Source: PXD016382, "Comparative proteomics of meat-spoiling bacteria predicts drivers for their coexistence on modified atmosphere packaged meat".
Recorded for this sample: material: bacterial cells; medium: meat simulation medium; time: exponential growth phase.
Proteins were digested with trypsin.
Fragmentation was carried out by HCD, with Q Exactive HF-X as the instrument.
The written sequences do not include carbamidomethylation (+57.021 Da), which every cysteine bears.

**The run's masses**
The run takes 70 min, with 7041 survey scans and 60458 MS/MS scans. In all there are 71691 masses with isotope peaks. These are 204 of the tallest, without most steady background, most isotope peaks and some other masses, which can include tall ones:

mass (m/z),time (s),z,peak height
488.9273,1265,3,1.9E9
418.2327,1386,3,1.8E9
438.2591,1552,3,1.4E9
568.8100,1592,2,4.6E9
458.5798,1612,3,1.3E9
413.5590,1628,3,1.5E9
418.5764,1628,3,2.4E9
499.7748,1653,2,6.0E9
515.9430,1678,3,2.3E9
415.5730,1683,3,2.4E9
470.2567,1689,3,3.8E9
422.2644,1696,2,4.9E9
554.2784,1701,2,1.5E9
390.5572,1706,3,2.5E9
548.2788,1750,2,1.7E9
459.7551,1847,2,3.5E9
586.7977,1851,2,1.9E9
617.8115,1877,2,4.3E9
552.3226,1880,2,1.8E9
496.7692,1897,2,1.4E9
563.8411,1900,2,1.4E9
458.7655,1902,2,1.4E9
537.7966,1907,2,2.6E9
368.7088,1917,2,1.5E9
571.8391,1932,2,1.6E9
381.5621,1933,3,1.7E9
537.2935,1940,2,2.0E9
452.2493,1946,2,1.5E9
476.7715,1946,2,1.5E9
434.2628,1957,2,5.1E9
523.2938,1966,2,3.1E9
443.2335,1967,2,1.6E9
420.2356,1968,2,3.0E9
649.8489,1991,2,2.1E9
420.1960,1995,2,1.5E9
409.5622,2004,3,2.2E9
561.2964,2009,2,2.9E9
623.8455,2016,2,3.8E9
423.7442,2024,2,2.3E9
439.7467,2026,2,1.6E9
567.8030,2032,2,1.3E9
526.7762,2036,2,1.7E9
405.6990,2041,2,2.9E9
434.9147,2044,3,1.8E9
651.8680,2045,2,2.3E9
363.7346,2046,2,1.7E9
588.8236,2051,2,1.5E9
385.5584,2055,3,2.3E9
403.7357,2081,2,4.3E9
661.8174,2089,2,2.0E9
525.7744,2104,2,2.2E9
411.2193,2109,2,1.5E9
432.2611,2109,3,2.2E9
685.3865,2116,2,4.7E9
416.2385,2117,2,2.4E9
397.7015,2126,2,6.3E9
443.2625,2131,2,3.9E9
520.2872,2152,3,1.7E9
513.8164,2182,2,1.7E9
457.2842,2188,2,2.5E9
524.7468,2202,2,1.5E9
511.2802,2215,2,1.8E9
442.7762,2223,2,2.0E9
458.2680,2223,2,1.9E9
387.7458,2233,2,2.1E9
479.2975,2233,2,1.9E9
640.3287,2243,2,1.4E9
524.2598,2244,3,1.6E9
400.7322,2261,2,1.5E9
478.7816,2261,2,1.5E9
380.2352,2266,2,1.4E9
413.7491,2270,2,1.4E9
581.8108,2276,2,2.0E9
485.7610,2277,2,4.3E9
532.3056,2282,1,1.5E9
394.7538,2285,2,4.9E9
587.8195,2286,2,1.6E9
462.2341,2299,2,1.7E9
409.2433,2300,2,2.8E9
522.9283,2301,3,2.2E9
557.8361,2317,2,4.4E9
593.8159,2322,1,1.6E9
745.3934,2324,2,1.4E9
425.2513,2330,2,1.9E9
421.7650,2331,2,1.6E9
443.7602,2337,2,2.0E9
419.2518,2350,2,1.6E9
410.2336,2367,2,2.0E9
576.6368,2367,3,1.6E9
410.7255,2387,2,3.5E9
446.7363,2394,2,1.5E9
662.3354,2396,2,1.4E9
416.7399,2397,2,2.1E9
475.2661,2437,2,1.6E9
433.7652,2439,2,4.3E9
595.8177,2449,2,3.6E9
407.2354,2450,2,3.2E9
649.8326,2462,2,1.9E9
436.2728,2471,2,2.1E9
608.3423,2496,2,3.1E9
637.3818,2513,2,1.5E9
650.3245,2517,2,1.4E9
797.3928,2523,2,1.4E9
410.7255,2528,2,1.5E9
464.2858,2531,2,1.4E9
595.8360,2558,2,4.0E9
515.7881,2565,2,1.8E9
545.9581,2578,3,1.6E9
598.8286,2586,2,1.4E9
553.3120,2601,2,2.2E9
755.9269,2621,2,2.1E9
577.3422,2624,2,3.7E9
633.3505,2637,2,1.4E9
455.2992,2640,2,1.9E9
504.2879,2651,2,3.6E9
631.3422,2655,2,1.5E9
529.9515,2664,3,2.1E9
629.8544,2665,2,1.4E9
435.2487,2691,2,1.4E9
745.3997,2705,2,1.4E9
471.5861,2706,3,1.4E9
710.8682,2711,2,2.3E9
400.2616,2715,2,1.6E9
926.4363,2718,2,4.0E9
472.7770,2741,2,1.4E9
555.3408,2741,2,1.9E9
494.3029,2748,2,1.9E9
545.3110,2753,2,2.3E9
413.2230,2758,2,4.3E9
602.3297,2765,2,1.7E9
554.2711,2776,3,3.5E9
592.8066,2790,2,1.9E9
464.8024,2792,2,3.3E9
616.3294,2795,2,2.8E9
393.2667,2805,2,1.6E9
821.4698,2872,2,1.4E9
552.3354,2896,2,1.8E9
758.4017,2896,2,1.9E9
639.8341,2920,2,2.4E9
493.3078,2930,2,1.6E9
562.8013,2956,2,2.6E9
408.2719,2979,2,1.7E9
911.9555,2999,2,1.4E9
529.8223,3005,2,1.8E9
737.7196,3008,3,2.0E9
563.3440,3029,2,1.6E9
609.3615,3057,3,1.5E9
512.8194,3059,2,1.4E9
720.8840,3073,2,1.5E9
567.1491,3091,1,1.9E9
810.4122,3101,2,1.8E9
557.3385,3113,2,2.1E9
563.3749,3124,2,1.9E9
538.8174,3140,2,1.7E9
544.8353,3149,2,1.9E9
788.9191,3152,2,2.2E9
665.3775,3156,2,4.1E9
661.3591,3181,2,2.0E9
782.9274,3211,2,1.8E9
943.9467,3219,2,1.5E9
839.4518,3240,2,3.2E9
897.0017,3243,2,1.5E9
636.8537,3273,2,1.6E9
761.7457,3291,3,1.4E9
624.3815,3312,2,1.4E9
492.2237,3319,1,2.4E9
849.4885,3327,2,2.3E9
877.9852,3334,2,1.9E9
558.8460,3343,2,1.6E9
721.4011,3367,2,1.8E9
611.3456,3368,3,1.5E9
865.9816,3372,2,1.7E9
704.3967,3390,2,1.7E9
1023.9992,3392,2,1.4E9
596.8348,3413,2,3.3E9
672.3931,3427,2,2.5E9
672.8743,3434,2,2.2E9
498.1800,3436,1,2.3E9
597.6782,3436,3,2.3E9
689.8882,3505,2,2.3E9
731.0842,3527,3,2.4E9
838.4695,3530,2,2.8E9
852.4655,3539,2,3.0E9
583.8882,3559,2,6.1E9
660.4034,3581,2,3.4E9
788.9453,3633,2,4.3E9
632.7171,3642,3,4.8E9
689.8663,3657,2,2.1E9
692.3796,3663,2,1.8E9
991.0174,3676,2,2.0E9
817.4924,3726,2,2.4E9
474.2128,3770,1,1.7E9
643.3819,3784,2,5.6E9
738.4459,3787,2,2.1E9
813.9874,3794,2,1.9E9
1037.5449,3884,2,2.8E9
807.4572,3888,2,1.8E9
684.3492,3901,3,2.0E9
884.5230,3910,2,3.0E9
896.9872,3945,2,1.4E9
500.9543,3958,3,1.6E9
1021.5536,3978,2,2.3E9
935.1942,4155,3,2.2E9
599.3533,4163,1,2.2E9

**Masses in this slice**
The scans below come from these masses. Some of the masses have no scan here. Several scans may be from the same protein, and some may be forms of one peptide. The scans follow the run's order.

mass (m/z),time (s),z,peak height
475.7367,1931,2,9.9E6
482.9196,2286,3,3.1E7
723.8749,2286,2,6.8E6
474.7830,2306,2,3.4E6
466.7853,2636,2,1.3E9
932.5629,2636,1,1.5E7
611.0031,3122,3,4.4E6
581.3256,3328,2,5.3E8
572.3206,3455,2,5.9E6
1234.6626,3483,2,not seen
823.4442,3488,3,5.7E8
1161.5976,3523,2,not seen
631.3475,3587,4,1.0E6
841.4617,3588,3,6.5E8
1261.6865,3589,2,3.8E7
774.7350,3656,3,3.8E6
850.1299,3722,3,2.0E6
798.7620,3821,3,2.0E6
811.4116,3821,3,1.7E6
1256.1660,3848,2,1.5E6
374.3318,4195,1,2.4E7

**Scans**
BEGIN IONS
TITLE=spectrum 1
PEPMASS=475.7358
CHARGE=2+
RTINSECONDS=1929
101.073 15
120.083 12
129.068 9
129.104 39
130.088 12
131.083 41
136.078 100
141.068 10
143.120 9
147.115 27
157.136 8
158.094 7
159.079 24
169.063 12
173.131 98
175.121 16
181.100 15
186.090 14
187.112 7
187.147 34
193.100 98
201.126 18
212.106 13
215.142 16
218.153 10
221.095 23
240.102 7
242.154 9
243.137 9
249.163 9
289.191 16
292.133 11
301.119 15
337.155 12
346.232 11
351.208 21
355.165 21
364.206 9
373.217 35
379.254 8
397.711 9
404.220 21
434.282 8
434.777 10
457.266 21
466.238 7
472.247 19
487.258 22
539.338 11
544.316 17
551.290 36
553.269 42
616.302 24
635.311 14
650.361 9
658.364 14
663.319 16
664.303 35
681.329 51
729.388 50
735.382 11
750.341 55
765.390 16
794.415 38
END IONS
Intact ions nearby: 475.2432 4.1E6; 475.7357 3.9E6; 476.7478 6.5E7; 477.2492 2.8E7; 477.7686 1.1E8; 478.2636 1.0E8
Best match: TVDYVN[Ammonia-loss]EK
Posterior probability: 65%
Competing matches: another sequence or form, 35%
Protein: Glucose-6-phosphate isomerase (pgi, A0A1D2LA04), if the peptide is right
Peak identities:
147.115 → y1
472.247 → y4
635.311 → y5
750.341 → y6
201.126 → b2
129.104 → y1-H2O
130.088 → y1-NH3
355.165 → y3-H2O
173.131 → a2
136.078 → imm Y

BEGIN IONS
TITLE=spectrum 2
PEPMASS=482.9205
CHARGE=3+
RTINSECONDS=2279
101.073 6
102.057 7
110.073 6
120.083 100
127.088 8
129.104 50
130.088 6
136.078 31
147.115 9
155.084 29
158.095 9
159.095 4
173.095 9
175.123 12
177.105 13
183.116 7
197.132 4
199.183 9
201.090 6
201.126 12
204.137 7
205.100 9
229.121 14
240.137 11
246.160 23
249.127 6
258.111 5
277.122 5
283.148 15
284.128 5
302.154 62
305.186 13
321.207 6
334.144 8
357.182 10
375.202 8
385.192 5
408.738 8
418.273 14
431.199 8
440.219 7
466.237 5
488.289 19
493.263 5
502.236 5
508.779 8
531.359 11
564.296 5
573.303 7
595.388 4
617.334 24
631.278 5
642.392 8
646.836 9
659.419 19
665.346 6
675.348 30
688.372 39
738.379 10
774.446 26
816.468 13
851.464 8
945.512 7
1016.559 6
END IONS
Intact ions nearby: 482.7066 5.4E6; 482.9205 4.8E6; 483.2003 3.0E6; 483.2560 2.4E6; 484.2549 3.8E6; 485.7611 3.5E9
Best match: PGFEAEKAELEAR
Posterior probability: 99%
Competing matches: n/a
Protein: Glucose-6-phosphate isomerase (pgi, A0A1D2LA04)
Peak identities:
175.123 → y1
246.160 → y2
375.202 → y3
488.289 → y4
617.334 → y5
688.372 → y6
816.468 → y7
408.738 → y7++
945.512 → y8
1016.559 → y9
508.779 → y9++
573.303 → y10++
646.836 → y11++
675.348 → y12++
155.084 → b2
302.154 → b3
431.199 → b4
502.236 → b5
631.278 → b6
158.095 → y1-NH3
564.296 → y10-H2O++
127.088 → a2
173.095 → internal EA-CO
177.105 → internal GF-CO
201.090 → internal EA
205.100 → internal GF
249.127 → internal FE-CO
277.122 → internal FE
334.144 → internal GFE
102.057 → imm E
120.083 → imm F

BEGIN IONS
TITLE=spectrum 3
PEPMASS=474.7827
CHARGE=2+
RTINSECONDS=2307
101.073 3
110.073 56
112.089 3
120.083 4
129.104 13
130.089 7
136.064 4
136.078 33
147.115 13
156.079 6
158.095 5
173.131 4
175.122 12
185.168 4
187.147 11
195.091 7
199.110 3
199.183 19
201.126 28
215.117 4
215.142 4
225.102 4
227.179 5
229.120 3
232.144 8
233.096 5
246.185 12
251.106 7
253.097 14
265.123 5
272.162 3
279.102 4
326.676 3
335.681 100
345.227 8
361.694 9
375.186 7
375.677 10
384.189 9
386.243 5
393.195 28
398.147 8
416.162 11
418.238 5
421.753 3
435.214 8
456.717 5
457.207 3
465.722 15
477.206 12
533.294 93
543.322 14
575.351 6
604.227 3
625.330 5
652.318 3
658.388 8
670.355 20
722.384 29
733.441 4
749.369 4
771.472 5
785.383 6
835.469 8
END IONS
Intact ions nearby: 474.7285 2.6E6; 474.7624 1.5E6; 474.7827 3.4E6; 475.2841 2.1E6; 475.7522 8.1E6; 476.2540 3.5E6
Best match: ILM[Oxidation]ETVVK
Posterior probability: 99%
Competing matches: n/a
Protein: Glucose-6-phosphate isomerase (pgi, A0A1D2LA04)
Peak identities:
147.115 → y1
246.185 → y2
575.351 → y5
722.384 → y6
361.694 → y6++
835.469 → y7
418.238 → y7++
227.179 → b2
129.104 → y1-H2O
130.089 → y1-NH3
215.142 → y4-NH3++
658.388 → y6-CH4SO
771.472 → y7-CH4SO
199.183 → a2

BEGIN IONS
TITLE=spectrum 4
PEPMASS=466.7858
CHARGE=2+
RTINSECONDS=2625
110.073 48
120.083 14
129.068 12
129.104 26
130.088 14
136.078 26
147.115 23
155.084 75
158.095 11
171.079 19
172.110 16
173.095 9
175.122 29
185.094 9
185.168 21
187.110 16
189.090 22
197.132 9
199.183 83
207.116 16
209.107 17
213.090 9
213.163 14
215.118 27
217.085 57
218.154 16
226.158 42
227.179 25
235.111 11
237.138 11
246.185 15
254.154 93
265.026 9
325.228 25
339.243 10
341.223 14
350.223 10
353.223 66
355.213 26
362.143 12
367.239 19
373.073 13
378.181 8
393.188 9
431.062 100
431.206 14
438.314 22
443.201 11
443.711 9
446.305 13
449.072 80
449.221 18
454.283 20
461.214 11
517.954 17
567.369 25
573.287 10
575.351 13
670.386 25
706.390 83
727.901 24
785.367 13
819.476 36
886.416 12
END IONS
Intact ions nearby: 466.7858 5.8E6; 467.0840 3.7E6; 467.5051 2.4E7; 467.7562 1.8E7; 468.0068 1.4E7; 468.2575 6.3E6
Against scan 3, the neutral mass is about 15.99 Da lighter. The peaks in common include scan 3's b2, y1, y2 and y5. Shifted by that mass: scan 3's y6 to 706.390, y7 to 819.476.
Best match: ILMETVVK
Posterior probability: 99%
Competing matches: n/a
Protein: Glucose-6-phosphate isomerase (pgi, A0A1D2LA04)
Peak identities:
147.115 → y1
246.185 → y2
446.305 → y4
575.351 → y5
706.390 → y6
819.476 → y7
227.179 → b2
129.104 → y1-H2O
130.088 → y1-NH3
199.183 → a2

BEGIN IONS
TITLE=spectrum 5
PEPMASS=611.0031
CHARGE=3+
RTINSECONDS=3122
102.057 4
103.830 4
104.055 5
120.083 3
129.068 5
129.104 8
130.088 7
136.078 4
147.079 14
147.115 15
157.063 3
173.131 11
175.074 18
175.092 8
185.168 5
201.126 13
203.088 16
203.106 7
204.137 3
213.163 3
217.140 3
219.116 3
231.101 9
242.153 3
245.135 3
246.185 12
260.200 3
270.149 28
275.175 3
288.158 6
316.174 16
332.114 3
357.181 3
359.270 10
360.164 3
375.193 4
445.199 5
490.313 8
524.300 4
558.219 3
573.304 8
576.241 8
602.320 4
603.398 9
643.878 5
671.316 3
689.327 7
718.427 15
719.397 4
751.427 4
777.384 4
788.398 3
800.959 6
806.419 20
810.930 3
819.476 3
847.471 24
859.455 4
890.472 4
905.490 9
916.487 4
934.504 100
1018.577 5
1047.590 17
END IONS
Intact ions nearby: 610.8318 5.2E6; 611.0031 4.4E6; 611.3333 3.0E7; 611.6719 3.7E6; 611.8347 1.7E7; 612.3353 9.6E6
Best match: IPSDEKNLDGLNFLAGK
Posterior probability: 95%
Competing matches: n/a
Protein: Glucose-6-phosphate isomerase (pgi, A0A1D2LA04)
Peak identities:
147.115 → y1
204.137 → y2
275.175 → y3
819.476 → y8
934.504 → y9
1047.590 → y10
524.300 → y10++
810.930 → y15++
859.455 → y16++
573.304 → y16+++
129.104 → y1-H2O
130.088 → y1-NH3
916.487 → y9-H2O
242.153 → internal LAG
332.114 → internal SDE
102.057 → imm E
120.083 → imm F

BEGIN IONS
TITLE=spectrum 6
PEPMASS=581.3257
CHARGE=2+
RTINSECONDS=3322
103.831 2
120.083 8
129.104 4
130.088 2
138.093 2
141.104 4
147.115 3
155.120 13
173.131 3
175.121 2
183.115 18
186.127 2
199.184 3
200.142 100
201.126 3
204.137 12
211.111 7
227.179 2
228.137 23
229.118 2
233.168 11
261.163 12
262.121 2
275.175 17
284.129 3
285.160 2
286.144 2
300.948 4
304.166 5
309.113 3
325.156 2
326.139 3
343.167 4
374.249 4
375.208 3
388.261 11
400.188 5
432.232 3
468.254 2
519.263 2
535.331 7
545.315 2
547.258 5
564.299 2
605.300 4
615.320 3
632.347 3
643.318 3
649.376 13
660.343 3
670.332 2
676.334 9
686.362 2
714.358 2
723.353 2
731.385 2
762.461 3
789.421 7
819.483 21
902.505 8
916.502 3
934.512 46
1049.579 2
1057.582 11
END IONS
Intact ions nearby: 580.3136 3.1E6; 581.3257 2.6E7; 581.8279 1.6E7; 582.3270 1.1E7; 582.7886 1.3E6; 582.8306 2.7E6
Against scan 5, this peptide measures about 669.35 Da lighter. Shared peaks include that scan's y1, y2, y3, y8 and y9.
Best match: NLDGLNFLAGK
Posterior probability: 99%
Competing matches: n/a
Protein: Glucose-6-phosphate isomerase (pgi, A0A1D2LA04)
Peak identities:
147.115 → y1
204.137 → y2
275.175 → y3
388.261 → y4
535.331 → y5
649.376 → y6
762.461 → y7
819.483 → y8
934.512 → y9
228.137 → b2
343.167 → b3
400.188 → b4
129.104 → y1-H2O
130.088 → y1-NH3
186.127 → y2-H2O
632.347 → y6-NH3
916.502 → y9-H2O
211.111 → b2-NH3
325.156 → b3-H2O
326.139 → b3-NH3
200.142 → a2
262.121 → internal NF
285.160 → internal GLN
286.144 → internal LDG
375.208 → internal LNF
432.232 → internal GLNF
120.083 → imm F
Probably mixed in: IFLLASVDER (2+), giving y1 175.121, b2 261.163, y2 304.166, b3 374.249, y5 605.300, y6 676.334, y7 789.421, y8 902.505, y9 1049.579

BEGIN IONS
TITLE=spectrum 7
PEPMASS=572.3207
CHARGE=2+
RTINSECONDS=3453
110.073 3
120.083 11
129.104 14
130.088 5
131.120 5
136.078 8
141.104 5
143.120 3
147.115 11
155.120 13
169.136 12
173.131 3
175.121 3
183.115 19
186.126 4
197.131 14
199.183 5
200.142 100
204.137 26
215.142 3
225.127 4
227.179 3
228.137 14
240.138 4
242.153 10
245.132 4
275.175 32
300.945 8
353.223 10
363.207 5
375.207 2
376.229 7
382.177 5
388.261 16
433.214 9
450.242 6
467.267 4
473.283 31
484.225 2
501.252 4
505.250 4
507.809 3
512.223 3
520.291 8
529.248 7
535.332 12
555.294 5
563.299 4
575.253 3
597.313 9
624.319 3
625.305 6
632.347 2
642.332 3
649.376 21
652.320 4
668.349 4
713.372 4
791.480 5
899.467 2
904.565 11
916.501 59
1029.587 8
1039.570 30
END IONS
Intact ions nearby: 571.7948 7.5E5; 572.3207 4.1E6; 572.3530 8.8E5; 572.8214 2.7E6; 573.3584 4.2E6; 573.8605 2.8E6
Relative to scan 6, the neutral mass is about 18.01 Da lighter. Recurring here: scan 6's b2, y1, y2, y3, y4, y5 and y6. Shifted by that mass: scan 6's b4 to 382.177, y9 to 916.501.
Best match: NLD[Dehydrated]GLNFLAGK
Posterior probability: 85%
Competing matches: another sequence or form, 15%
Protein: Glucose-6-phosphate isomerase (pgi, A0A1D2LA04)
Peak identities:
147.115 → y1
204.137 → y2
275.175 → y3
388.261 → y4
535.332 → y5
649.376 → y6
916.501 → y9
1029.587 → y10
228.137 → b2
382.177 → b4
129.104 → y1-H2O
130.088 → y1-NH3
186.126 → y2-H2O
632.347 → y6-NH3
899.467 → y9-NH3
450.242 → y9-NH3++
200.142 → a2
242.153 → internal LAG
375.207 → internal LNF
120.083 → imm F

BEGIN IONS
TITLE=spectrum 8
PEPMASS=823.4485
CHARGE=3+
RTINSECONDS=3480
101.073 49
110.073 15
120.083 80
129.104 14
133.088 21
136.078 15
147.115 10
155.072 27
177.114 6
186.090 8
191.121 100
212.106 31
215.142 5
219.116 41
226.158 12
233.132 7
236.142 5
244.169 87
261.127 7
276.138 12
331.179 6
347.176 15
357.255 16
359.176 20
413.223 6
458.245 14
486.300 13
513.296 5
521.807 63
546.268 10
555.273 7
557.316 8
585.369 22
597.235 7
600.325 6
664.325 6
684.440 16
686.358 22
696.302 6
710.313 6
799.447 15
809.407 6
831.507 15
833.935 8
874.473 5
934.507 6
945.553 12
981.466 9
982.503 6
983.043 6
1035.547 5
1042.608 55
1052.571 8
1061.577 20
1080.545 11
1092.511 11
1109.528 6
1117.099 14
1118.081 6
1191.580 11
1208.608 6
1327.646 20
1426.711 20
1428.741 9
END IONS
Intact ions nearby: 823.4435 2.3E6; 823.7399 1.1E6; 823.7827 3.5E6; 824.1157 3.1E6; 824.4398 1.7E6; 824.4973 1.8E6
Best match: AFQGTLLAHTDGDVPNFVVEIPK
Posterior probability: 99%
Competing matches: n/a
Protein: Glucose-6-phosphate isomerase (pgi, A0A1D2LA04)
Peak identities:
147.115 → y1
244.169 → y2
357.255 → y3
486.300 → y4
585.369 → y5
684.440 → y6
831.507 → y7
945.553 → y8
1042.608 → y9
521.807 → y9++
833.935 → y15++
1061.577 → y20++
219.116 → b2
347.176 → b3
1327.646 → b13
664.325 → b13++
1426.711 → b14
129.104 → y1-H2O
226.158 → y2-H2O
513.296 → y9-NH3++
1052.571 → y20-H2O++
1117.099 → y21-NH3++
600.325 → b6-H2O
191.121 → a2
186.090 → internal QG
212.106 → internal PN
215.142 → internal TL
276.138 → internal FQ
359.176 → internal PNF
458.245 → internal VPNF
557.316 → internal PNFVV
686.358 → internal PNFVVE
101.073 → imm Q
110.073 → imm H
120.083 → imm F

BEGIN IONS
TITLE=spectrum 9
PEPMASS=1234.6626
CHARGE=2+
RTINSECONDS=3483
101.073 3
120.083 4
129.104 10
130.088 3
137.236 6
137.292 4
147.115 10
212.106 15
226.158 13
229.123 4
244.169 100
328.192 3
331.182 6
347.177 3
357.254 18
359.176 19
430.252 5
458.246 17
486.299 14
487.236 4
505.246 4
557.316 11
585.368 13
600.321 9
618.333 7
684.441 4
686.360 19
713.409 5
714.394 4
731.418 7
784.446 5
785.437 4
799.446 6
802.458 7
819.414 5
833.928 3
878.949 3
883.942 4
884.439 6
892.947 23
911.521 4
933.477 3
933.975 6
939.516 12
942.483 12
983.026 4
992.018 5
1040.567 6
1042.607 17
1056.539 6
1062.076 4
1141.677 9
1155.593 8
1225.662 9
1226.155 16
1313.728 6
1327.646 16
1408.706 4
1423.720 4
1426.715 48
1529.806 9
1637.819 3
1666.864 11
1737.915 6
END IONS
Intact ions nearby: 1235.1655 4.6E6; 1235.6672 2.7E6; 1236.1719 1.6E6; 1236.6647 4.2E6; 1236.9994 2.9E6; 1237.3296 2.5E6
Same neutral mass as scan 8, at another charge and at about the same time. Recurring here: scan 8's b14, y1, y2, y3, y4, y5, y6 and y9.
Best match: AFQGTLLAHTDGDVPNFVVEIPK
Posterior probability: 99%
Competing matches: n/a
Protein: Glucose-6-phosphate isomerase (pgi, A0A1D2LA04)
Peak identities:
147.115 → y1
244.169 → y2
357.254 → y3
486.299 → y4
585.368 → y5
684.441 → y6
1042.607 → y9
1141.677 → y10
1313.728 → y12
1529.806 → y14
1666.864 → y15
1737.915 → y16
347.177 → b3
505.246 → b5
618.333 → b6
731.418 → b7
802.458 → b8
939.516 → b9
1040.567 → b10
1155.593 → b11
1327.646 → b13
1426.715 → b14
1637.819 → b16
819.414 → b16++
892.947 → b17++
942.483 → b18++
992.018 → b19++
1056.539 → b20++
129.104 → y1-H2O
130.088 → y1-NH3
226.158 → y2-H2O
487.236 → b5-H2O
600.321 → b6-H2O
713.409 → b7-H2O
714.394 → b7-NH3
784.446 → b8-H2O
785.437 → b8-NH3
1408.706 → b14-H2O
883.942 → b17-H2O++
884.439 → b17-NH3++
933.477 → b18-H2O++
933.975 → b18-NH3++
911.521 → a9
1225.662 → p-H2O++
1226.155 → p-NH3++
212.106 → internal PN
229.123 → internal VE
328.192 → internal VVE
359.176 → internal PNF
458.246 → internal VPNF
557.316 → internal PNFVV
686.360 → internal PNFVVE
101.073 → imm Q
120.083 → imm F

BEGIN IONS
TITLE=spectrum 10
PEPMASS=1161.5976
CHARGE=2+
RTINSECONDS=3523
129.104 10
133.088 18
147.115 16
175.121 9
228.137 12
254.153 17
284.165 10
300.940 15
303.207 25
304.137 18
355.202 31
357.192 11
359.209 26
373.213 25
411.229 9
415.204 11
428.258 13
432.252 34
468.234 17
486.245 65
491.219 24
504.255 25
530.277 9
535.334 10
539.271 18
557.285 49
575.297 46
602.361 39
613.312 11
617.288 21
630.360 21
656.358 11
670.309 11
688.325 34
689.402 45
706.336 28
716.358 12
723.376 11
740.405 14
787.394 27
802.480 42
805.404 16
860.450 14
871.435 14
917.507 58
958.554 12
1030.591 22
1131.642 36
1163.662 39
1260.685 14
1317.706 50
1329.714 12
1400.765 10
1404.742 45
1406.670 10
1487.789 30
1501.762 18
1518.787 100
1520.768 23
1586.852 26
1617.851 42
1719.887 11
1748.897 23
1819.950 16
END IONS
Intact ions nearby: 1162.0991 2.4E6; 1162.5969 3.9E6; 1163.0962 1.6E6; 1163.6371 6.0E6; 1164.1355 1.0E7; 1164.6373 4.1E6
Best match: FCRTGRPELCENLSAVGVTR
Posterior probability: 80%
Competing matches: another sequence or form, 20%
Peak identities:
175.121 → y1
432.252 → y4
602.361 → y6
689.402 → y7
802.480 → y8

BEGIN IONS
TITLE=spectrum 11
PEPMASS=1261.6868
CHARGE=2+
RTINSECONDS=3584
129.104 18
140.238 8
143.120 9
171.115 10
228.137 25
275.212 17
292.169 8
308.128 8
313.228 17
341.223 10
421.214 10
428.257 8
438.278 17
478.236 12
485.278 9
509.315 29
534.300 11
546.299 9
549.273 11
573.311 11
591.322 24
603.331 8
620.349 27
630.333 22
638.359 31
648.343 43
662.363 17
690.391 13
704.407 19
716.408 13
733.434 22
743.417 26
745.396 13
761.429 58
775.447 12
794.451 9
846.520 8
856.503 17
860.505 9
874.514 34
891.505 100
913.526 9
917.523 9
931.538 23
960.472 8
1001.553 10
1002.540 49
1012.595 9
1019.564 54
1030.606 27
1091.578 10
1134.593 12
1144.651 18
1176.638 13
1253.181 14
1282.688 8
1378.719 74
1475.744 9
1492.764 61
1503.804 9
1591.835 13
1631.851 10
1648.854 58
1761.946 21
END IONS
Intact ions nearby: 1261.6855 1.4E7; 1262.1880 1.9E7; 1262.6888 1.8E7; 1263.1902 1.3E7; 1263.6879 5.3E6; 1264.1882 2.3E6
Best match: AVGLSGYLLGVNPFDQPGVEAYKK
Posterior probability: 99%
Competing matches: n/a
Protein: Glucose-6-phosphate isomerase (pgi, A0A1D2LA04)
Peak identities:
275.212 → y2
438.278 → y3
509.315 → y4
638.359 → y5
794.451 → y7
891.505 → y8
1019.564 → y9
1134.593 → y10
1378.719 → y12
1492.764 → y13
1591.835 → y14
1648.854 → y15
1761.946 → y16
1091.578 → y20++
1176.638 → y22++
171.115 → b2
228.137 → b3
341.223 → b4
428.257 → b5
485.278 → b6
648.343 → b7
761.429 → b8
874.514 → b9
931.538 → b10
1030.606 → b11
1144.651 → b12
1503.804 → b15
1631.851 → b16
129.104 → y1-H2O
620.349 → y5-H2O
1001.553 → y9-H2O
1002.540 → y9-NH3
1475.744 → y13-NH3
630.333 → b7-H2O
743.417 → b8-H2O
856.503 → b9-H2O
913.526 → b10-H2O
1012.595 → b11-H2O
143.120 → a2
313.228 → a4
733.434 → a8
846.520 → a9
1253.181 → p-NH3++
292.169 → internal YK
308.128 → internal SGY
421.214 → internal LSGY

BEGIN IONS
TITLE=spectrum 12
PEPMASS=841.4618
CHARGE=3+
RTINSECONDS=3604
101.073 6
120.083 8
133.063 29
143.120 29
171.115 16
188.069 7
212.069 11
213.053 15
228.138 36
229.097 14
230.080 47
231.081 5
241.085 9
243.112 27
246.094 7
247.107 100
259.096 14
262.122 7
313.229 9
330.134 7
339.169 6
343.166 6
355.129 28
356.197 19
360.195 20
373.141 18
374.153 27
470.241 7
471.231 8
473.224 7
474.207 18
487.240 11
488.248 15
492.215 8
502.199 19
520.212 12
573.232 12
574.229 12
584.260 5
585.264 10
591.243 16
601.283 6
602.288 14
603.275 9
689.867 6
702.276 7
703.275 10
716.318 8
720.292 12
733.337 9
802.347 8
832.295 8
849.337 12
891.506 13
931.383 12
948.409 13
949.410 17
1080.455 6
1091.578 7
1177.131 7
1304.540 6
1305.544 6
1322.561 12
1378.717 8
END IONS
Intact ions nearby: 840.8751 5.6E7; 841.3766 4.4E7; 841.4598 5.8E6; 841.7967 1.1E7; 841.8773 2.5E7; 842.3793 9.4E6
Same neutral mass as scan 11, at another charge and at about the same time. Recurring here: scan 11's b2, b3, y8, y12 and y20++.
Best match: AVGLSGYLLGVNPFDQPGVEAYKK
Posterior probability: 60%
Competing matches: another sequence or form, 40%
Protein: Glucose-6-phosphate isomerase (pgi, A0A1D2LA04), if the peptide is right
Peak identities:
891.506 → y8
1378.717 → y12
689.867 → y12++
1091.578 → y20++
171.115 → b2
228.138 → b3
143.120 → a2
101.073 → imm Q
120.083 → imm F
Probably mixed in: EENFAEEVMNQINN (2+), giving y1 133.063, y2 247.107, b2 259.096, y3 360.195, b3 373.141, b4 520.212, b6 720.292, y6 733.337, b7 849.337, b8 948.409

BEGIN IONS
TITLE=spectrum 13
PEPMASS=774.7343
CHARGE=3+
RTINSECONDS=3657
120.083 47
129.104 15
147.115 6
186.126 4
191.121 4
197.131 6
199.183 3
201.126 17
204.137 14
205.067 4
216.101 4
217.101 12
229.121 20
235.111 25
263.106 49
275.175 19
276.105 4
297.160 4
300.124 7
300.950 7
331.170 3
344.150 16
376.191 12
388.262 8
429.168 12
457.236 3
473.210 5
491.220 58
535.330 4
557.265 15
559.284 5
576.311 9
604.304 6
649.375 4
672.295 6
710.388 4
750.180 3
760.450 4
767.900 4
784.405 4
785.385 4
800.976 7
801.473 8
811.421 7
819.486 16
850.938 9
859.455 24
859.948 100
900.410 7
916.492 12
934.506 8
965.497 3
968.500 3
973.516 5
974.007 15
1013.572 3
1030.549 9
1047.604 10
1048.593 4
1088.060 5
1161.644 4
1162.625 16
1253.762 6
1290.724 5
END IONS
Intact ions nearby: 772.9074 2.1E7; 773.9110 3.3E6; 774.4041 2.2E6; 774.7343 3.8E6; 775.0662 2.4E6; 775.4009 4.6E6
Relative to scan 5, the neutral mass is about 491.19 Da heavier. Shared peaks include that scan's y1, y2, y3, y8, y9 and y10.
Best match: FDIDIPSDEKN[Deamidated]LDGLNFLAGK
Posterior probability: 98%
Competing matches: n/a
Protein: Glucose-6-phosphate isomerase (pgi, A0A1D2LA04)
Peak identities:
147.115 → y1
204.137 → y2
275.175 → y3
388.262 → y4
535.330 → y5
649.375 → y6
819.486 → y8
934.506 → y9
1047.604 → y10
1162.625 → y11
1290.724 → y12
710.388 → y13++
767.900 → y14++
811.421 → y15++
859.948 → y16++
916.492 → y17++
974.007 → y18++
1030.549 → y19++
1088.060 → y20++
263.106 → b2
376.191 → b3
491.220 → b4
604.304 → b5
129.104 → y1-H2O
186.126 → y2-H2O
850.938 → y16-H2O++
965.497 → y18-NH3++
473.210 → b4-H2O
235.111 → a2
576.311 → a5
201.126 → internal DI-CO
229.121 → internal DI
300.124 → internal PSD
344.150 → internal DID
429.168 → internal PSDE
457.236 → internal DIDI
557.265 → internal PSDEK
672.295 → internal PSDEKN[Deamidated]
120.083 → imm F

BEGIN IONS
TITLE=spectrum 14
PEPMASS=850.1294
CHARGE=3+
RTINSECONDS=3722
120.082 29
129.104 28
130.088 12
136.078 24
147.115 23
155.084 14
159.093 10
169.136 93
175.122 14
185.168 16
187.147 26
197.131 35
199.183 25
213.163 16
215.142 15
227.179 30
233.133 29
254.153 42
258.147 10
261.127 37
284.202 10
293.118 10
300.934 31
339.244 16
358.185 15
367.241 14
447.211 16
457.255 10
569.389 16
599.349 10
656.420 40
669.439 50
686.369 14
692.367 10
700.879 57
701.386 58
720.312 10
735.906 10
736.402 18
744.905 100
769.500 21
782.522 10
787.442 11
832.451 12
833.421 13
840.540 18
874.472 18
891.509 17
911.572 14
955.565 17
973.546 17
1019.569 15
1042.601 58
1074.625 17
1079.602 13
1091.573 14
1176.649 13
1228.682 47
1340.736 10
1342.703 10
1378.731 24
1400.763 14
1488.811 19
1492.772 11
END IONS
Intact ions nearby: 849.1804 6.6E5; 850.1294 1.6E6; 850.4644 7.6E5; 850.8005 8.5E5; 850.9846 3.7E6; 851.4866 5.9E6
Best match: [Delta:H(2)C(2)]-AVGLSGYLLGVNPFDQPGVEAYKK
Posterior probability: 35%
Competing matches: another sequence or form, 65%
Protein: Glucose-6-phosphate isomerase (pgi, A0A1D2LA04), if the peptide is right
Peak identities:
147.115 → y1
891.509 → y8
1019.569 → y9
1378.731 → y12
1492.772 → y13
1091.573 → y20++
1176.649 → y22++
197.131 → b2
254.153 → b3
367.241 → b4
787.442 → b8
129.104 → y1-H2O
130.088 → y1-NH3
874.472 → y8-NH3
169.136 → a2
339.244 → a4
258.147 → internal GLS
284.202 → internal LLG
120.082 → imm F
136.078 → imm Y

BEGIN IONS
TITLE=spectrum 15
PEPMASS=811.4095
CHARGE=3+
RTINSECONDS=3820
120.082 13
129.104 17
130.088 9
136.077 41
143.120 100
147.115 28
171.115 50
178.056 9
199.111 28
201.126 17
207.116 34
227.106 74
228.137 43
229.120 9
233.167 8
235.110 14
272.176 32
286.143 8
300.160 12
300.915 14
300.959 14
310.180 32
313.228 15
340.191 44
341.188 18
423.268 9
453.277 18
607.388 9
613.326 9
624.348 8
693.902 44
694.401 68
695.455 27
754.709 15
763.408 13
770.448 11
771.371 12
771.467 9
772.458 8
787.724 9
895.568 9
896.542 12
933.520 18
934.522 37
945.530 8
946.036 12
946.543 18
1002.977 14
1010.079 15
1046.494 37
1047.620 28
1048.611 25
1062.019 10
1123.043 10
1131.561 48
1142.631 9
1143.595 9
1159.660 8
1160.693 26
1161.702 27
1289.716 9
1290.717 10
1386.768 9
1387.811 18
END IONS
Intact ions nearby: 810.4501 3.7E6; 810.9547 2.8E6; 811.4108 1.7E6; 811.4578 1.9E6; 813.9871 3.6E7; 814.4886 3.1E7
Best match: AVGLSGYLLGVNPFDQPGVEAYK + a calcium ion in place of two protons (+37.947 Da) (site open)
Posterior probability: 40%
Competing matches: another sequence or form, 60%
Protein: Glucose-6-phosphate isomerase (pgi, A0A1D2LA04), if the peptide is right
Peak identities:
147.115 → y1
310.180 → y2
763.408 → y7
1002.977 → y18++
1046.494 → y19++
1131.561 → y21++
754.709 → y21+++
787.724 → y22+++
171.115 → b2
228.137 → b3
129.104 → y1-H2O
130.088 → y1-NH3
1123.043 → y21-NH3++
143.120 → a2
286.143 → internal GVE
300.160 → internal VEA
120.082 → imm F
136.077 → imm Y

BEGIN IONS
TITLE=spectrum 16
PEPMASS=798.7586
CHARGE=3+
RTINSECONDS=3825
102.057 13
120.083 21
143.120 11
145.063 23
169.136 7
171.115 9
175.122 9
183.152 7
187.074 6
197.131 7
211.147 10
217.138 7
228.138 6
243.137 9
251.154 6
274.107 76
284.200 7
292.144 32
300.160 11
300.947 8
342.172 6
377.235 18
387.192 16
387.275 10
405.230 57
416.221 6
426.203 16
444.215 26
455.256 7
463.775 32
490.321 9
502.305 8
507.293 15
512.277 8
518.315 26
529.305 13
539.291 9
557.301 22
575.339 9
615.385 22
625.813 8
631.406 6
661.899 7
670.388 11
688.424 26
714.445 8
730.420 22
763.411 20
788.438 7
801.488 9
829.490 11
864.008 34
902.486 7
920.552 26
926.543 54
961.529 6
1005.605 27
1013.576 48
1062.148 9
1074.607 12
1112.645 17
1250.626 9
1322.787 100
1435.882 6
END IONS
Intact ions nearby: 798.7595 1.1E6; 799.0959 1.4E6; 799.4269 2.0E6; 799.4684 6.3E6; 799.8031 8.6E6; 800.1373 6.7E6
Compared with scan 11, this peptide measures about 128.11 Da lighter. Recurring here: scan 11's b2 and b3. Shifted by that mass: scan 11's y8 to 763.411 (y7 here), y12 to 1250.626 (y11 here).
Best match: AVGLSGYLLGVNPFDQPGVEAYK
Posterior probability: 60%
Competing matches: another sequence or form, 40%
Protein: Glucose-6-phosphate isomerase (pgi, A0A1D2LA04), if the peptide is right
Peak identities:
763.411 → y7
1250.626 → y11
625.813 → y11++
171.115 → b2
228.138 → b3
143.120 → a2
102.057 → imm E
120.083 → imm F
Probably mixed in: SGELGILPGHIPLVSPVDIDIVR (3+), giving b2 145.063, y1 175.122, b3 274.107, b4 387.192, y3 387.275, b5 444.215, y4 502.305, b6 557.301, b7 670.388, y6 730.420, y7 829.490, y8 926.543, b10 961.529, y9 1013.576, b11 1074.607, y10 1112.645, y12 1322.787, y13 1435.882

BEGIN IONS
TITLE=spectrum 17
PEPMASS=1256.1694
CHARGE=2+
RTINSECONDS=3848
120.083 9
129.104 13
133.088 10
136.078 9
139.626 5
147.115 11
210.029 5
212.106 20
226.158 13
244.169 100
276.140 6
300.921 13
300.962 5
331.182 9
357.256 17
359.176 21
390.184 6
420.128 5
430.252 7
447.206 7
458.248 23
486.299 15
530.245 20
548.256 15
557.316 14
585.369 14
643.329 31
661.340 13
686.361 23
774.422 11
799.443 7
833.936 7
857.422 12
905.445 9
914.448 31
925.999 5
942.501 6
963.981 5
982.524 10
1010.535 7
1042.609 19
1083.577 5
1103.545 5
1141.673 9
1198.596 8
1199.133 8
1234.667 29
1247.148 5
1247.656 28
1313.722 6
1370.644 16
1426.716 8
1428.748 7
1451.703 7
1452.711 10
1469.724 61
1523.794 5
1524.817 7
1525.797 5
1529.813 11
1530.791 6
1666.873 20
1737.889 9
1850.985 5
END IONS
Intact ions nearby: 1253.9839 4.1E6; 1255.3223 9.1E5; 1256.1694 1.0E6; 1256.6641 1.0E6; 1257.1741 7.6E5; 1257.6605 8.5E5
Compared with scan 8, this peptide measures about 43.00 Da heavier. Recurring here: that scan's y1, y2, y3, y4, y5, y9 and y15++. Shifted by that mass: that scan's b3 to 390.184, b13 to 1370.644, b14 to 1469.724.
Best match: [Carbamyl]-AFQGTLLAHTDGDVPNFVVEIPK
Posterior probability: 80%
Competing matches: another sequence or form, 20%
Protein: Glucose-6-phosphate isomerase (pgi, A0A1D2LA04), if the peptide is right
Peak identities:
147.115 → y1
244.169 → y2
357.256 → y3
486.299 → y4
585.369 → y5
1042.609 → y9
1141.673 → y10
1313.722 → y12
1428.748 → y13
1529.813 → y14
1666.873 → y15
833.936 → y15++
1737.889 → y16
1850.985 → y17
925.999 → y17++
1199.133 → y22++
390.184 → b3
447.206 → b4
548.256 → b5
661.340 → b6
774.422 → b7
982.524 → b9
1083.577 → b10
1198.596 → b11
1370.644 → b13
1469.724 → b14
914.448 → b17++
963.981 → b18++
129.104 → y1-H2O
226.158 → y2-H2O
530.245 → b5-H2O
643.329 → b6-H2O
1451.703 → b14-H2O
1452.711 → b14-NH3
905.445 → b17-H2O++
1247.148 → p-H2O++
1247.656 → p-NH3++
212.106 → internal PN
276.140 → internal FQ
359.176 → internal PNF
458.248 → internal VPNF
557.316 → internal PNFVV
686.361 → internal PNFVVE
120.083 → imm F

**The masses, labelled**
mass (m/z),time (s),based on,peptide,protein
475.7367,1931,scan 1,TVDYVN[Ammonia-loss]EK (uncertain),"pgi, if the peptide is right"
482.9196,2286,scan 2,PGFEAEKAELEAR,pgi
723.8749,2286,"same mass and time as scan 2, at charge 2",PGFEAEKAELEAR,pgi
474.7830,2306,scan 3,ILM[Oxidation]ETVVK,pgi
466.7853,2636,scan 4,ILMETVVK,pgi
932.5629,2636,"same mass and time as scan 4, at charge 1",ILMETVVK,pgi
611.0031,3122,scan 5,IPSDEKNLDGLNFLAGK,pgi
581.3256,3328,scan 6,NLDGLNFLAGK,pgi
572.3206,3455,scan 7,NLD[Dehydrated]GLNFLAGK,pgi
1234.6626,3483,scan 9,AFQGTLLAHTDGDVPNFVVEIPK,pgi
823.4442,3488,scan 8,AFQGTLLAHTDGDVPNFVVEIPK,pgi
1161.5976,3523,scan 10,FCRTGRPELCENLSAVGVTR (uncertain),-
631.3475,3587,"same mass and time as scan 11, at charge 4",AVGLSGYLLGVNPFDQPGVEAYKK,pgi
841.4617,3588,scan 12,AVGLSGYLLGVNPFDQPGVEAYKK (uncertain),"pgi, if the peptide is right"
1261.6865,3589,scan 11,AVGLSGYLLGVNPFDQPGVEAYKK,pgi
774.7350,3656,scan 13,FDIDIPSDEKN[Deamidated]LDGLNFLAGK,pgi
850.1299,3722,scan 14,[Delta:H(2)C(2)]-AVGLSGYLLGVNPFDQPGVEAYKK (only a guess),"pgi, if the peptide is right"
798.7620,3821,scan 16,AVGLSGYLLGVNPFDQPGVEAYK (uncertain),"pgi, if the peptide is right"
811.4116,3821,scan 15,AVGLSGYLLGVNPFDQPGVEAYK + a calcium ion in place of two protons (+37.947 Da) (site open) (only a guess),"pgi, if the peptide is right"
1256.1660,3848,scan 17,[Carbamyl]-AFQGTLLAHTDGDVPNFVVEIPK (uncertain),"pgi, if the peptide is right"
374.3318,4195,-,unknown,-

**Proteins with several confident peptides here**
- Scans 2, 3, 4, 5, 6, 7, 8, 9, 11 and 13: 7 peptides of Glucose-6-phosphate isomerase (pgi, A0A1D2LA04). These scans cover residues 323-330, 336-356, 365-387, 403-426 and 435-447 of its 450 residues. Scans 1, 12, 14, 15, 16 and 17 may belong here too.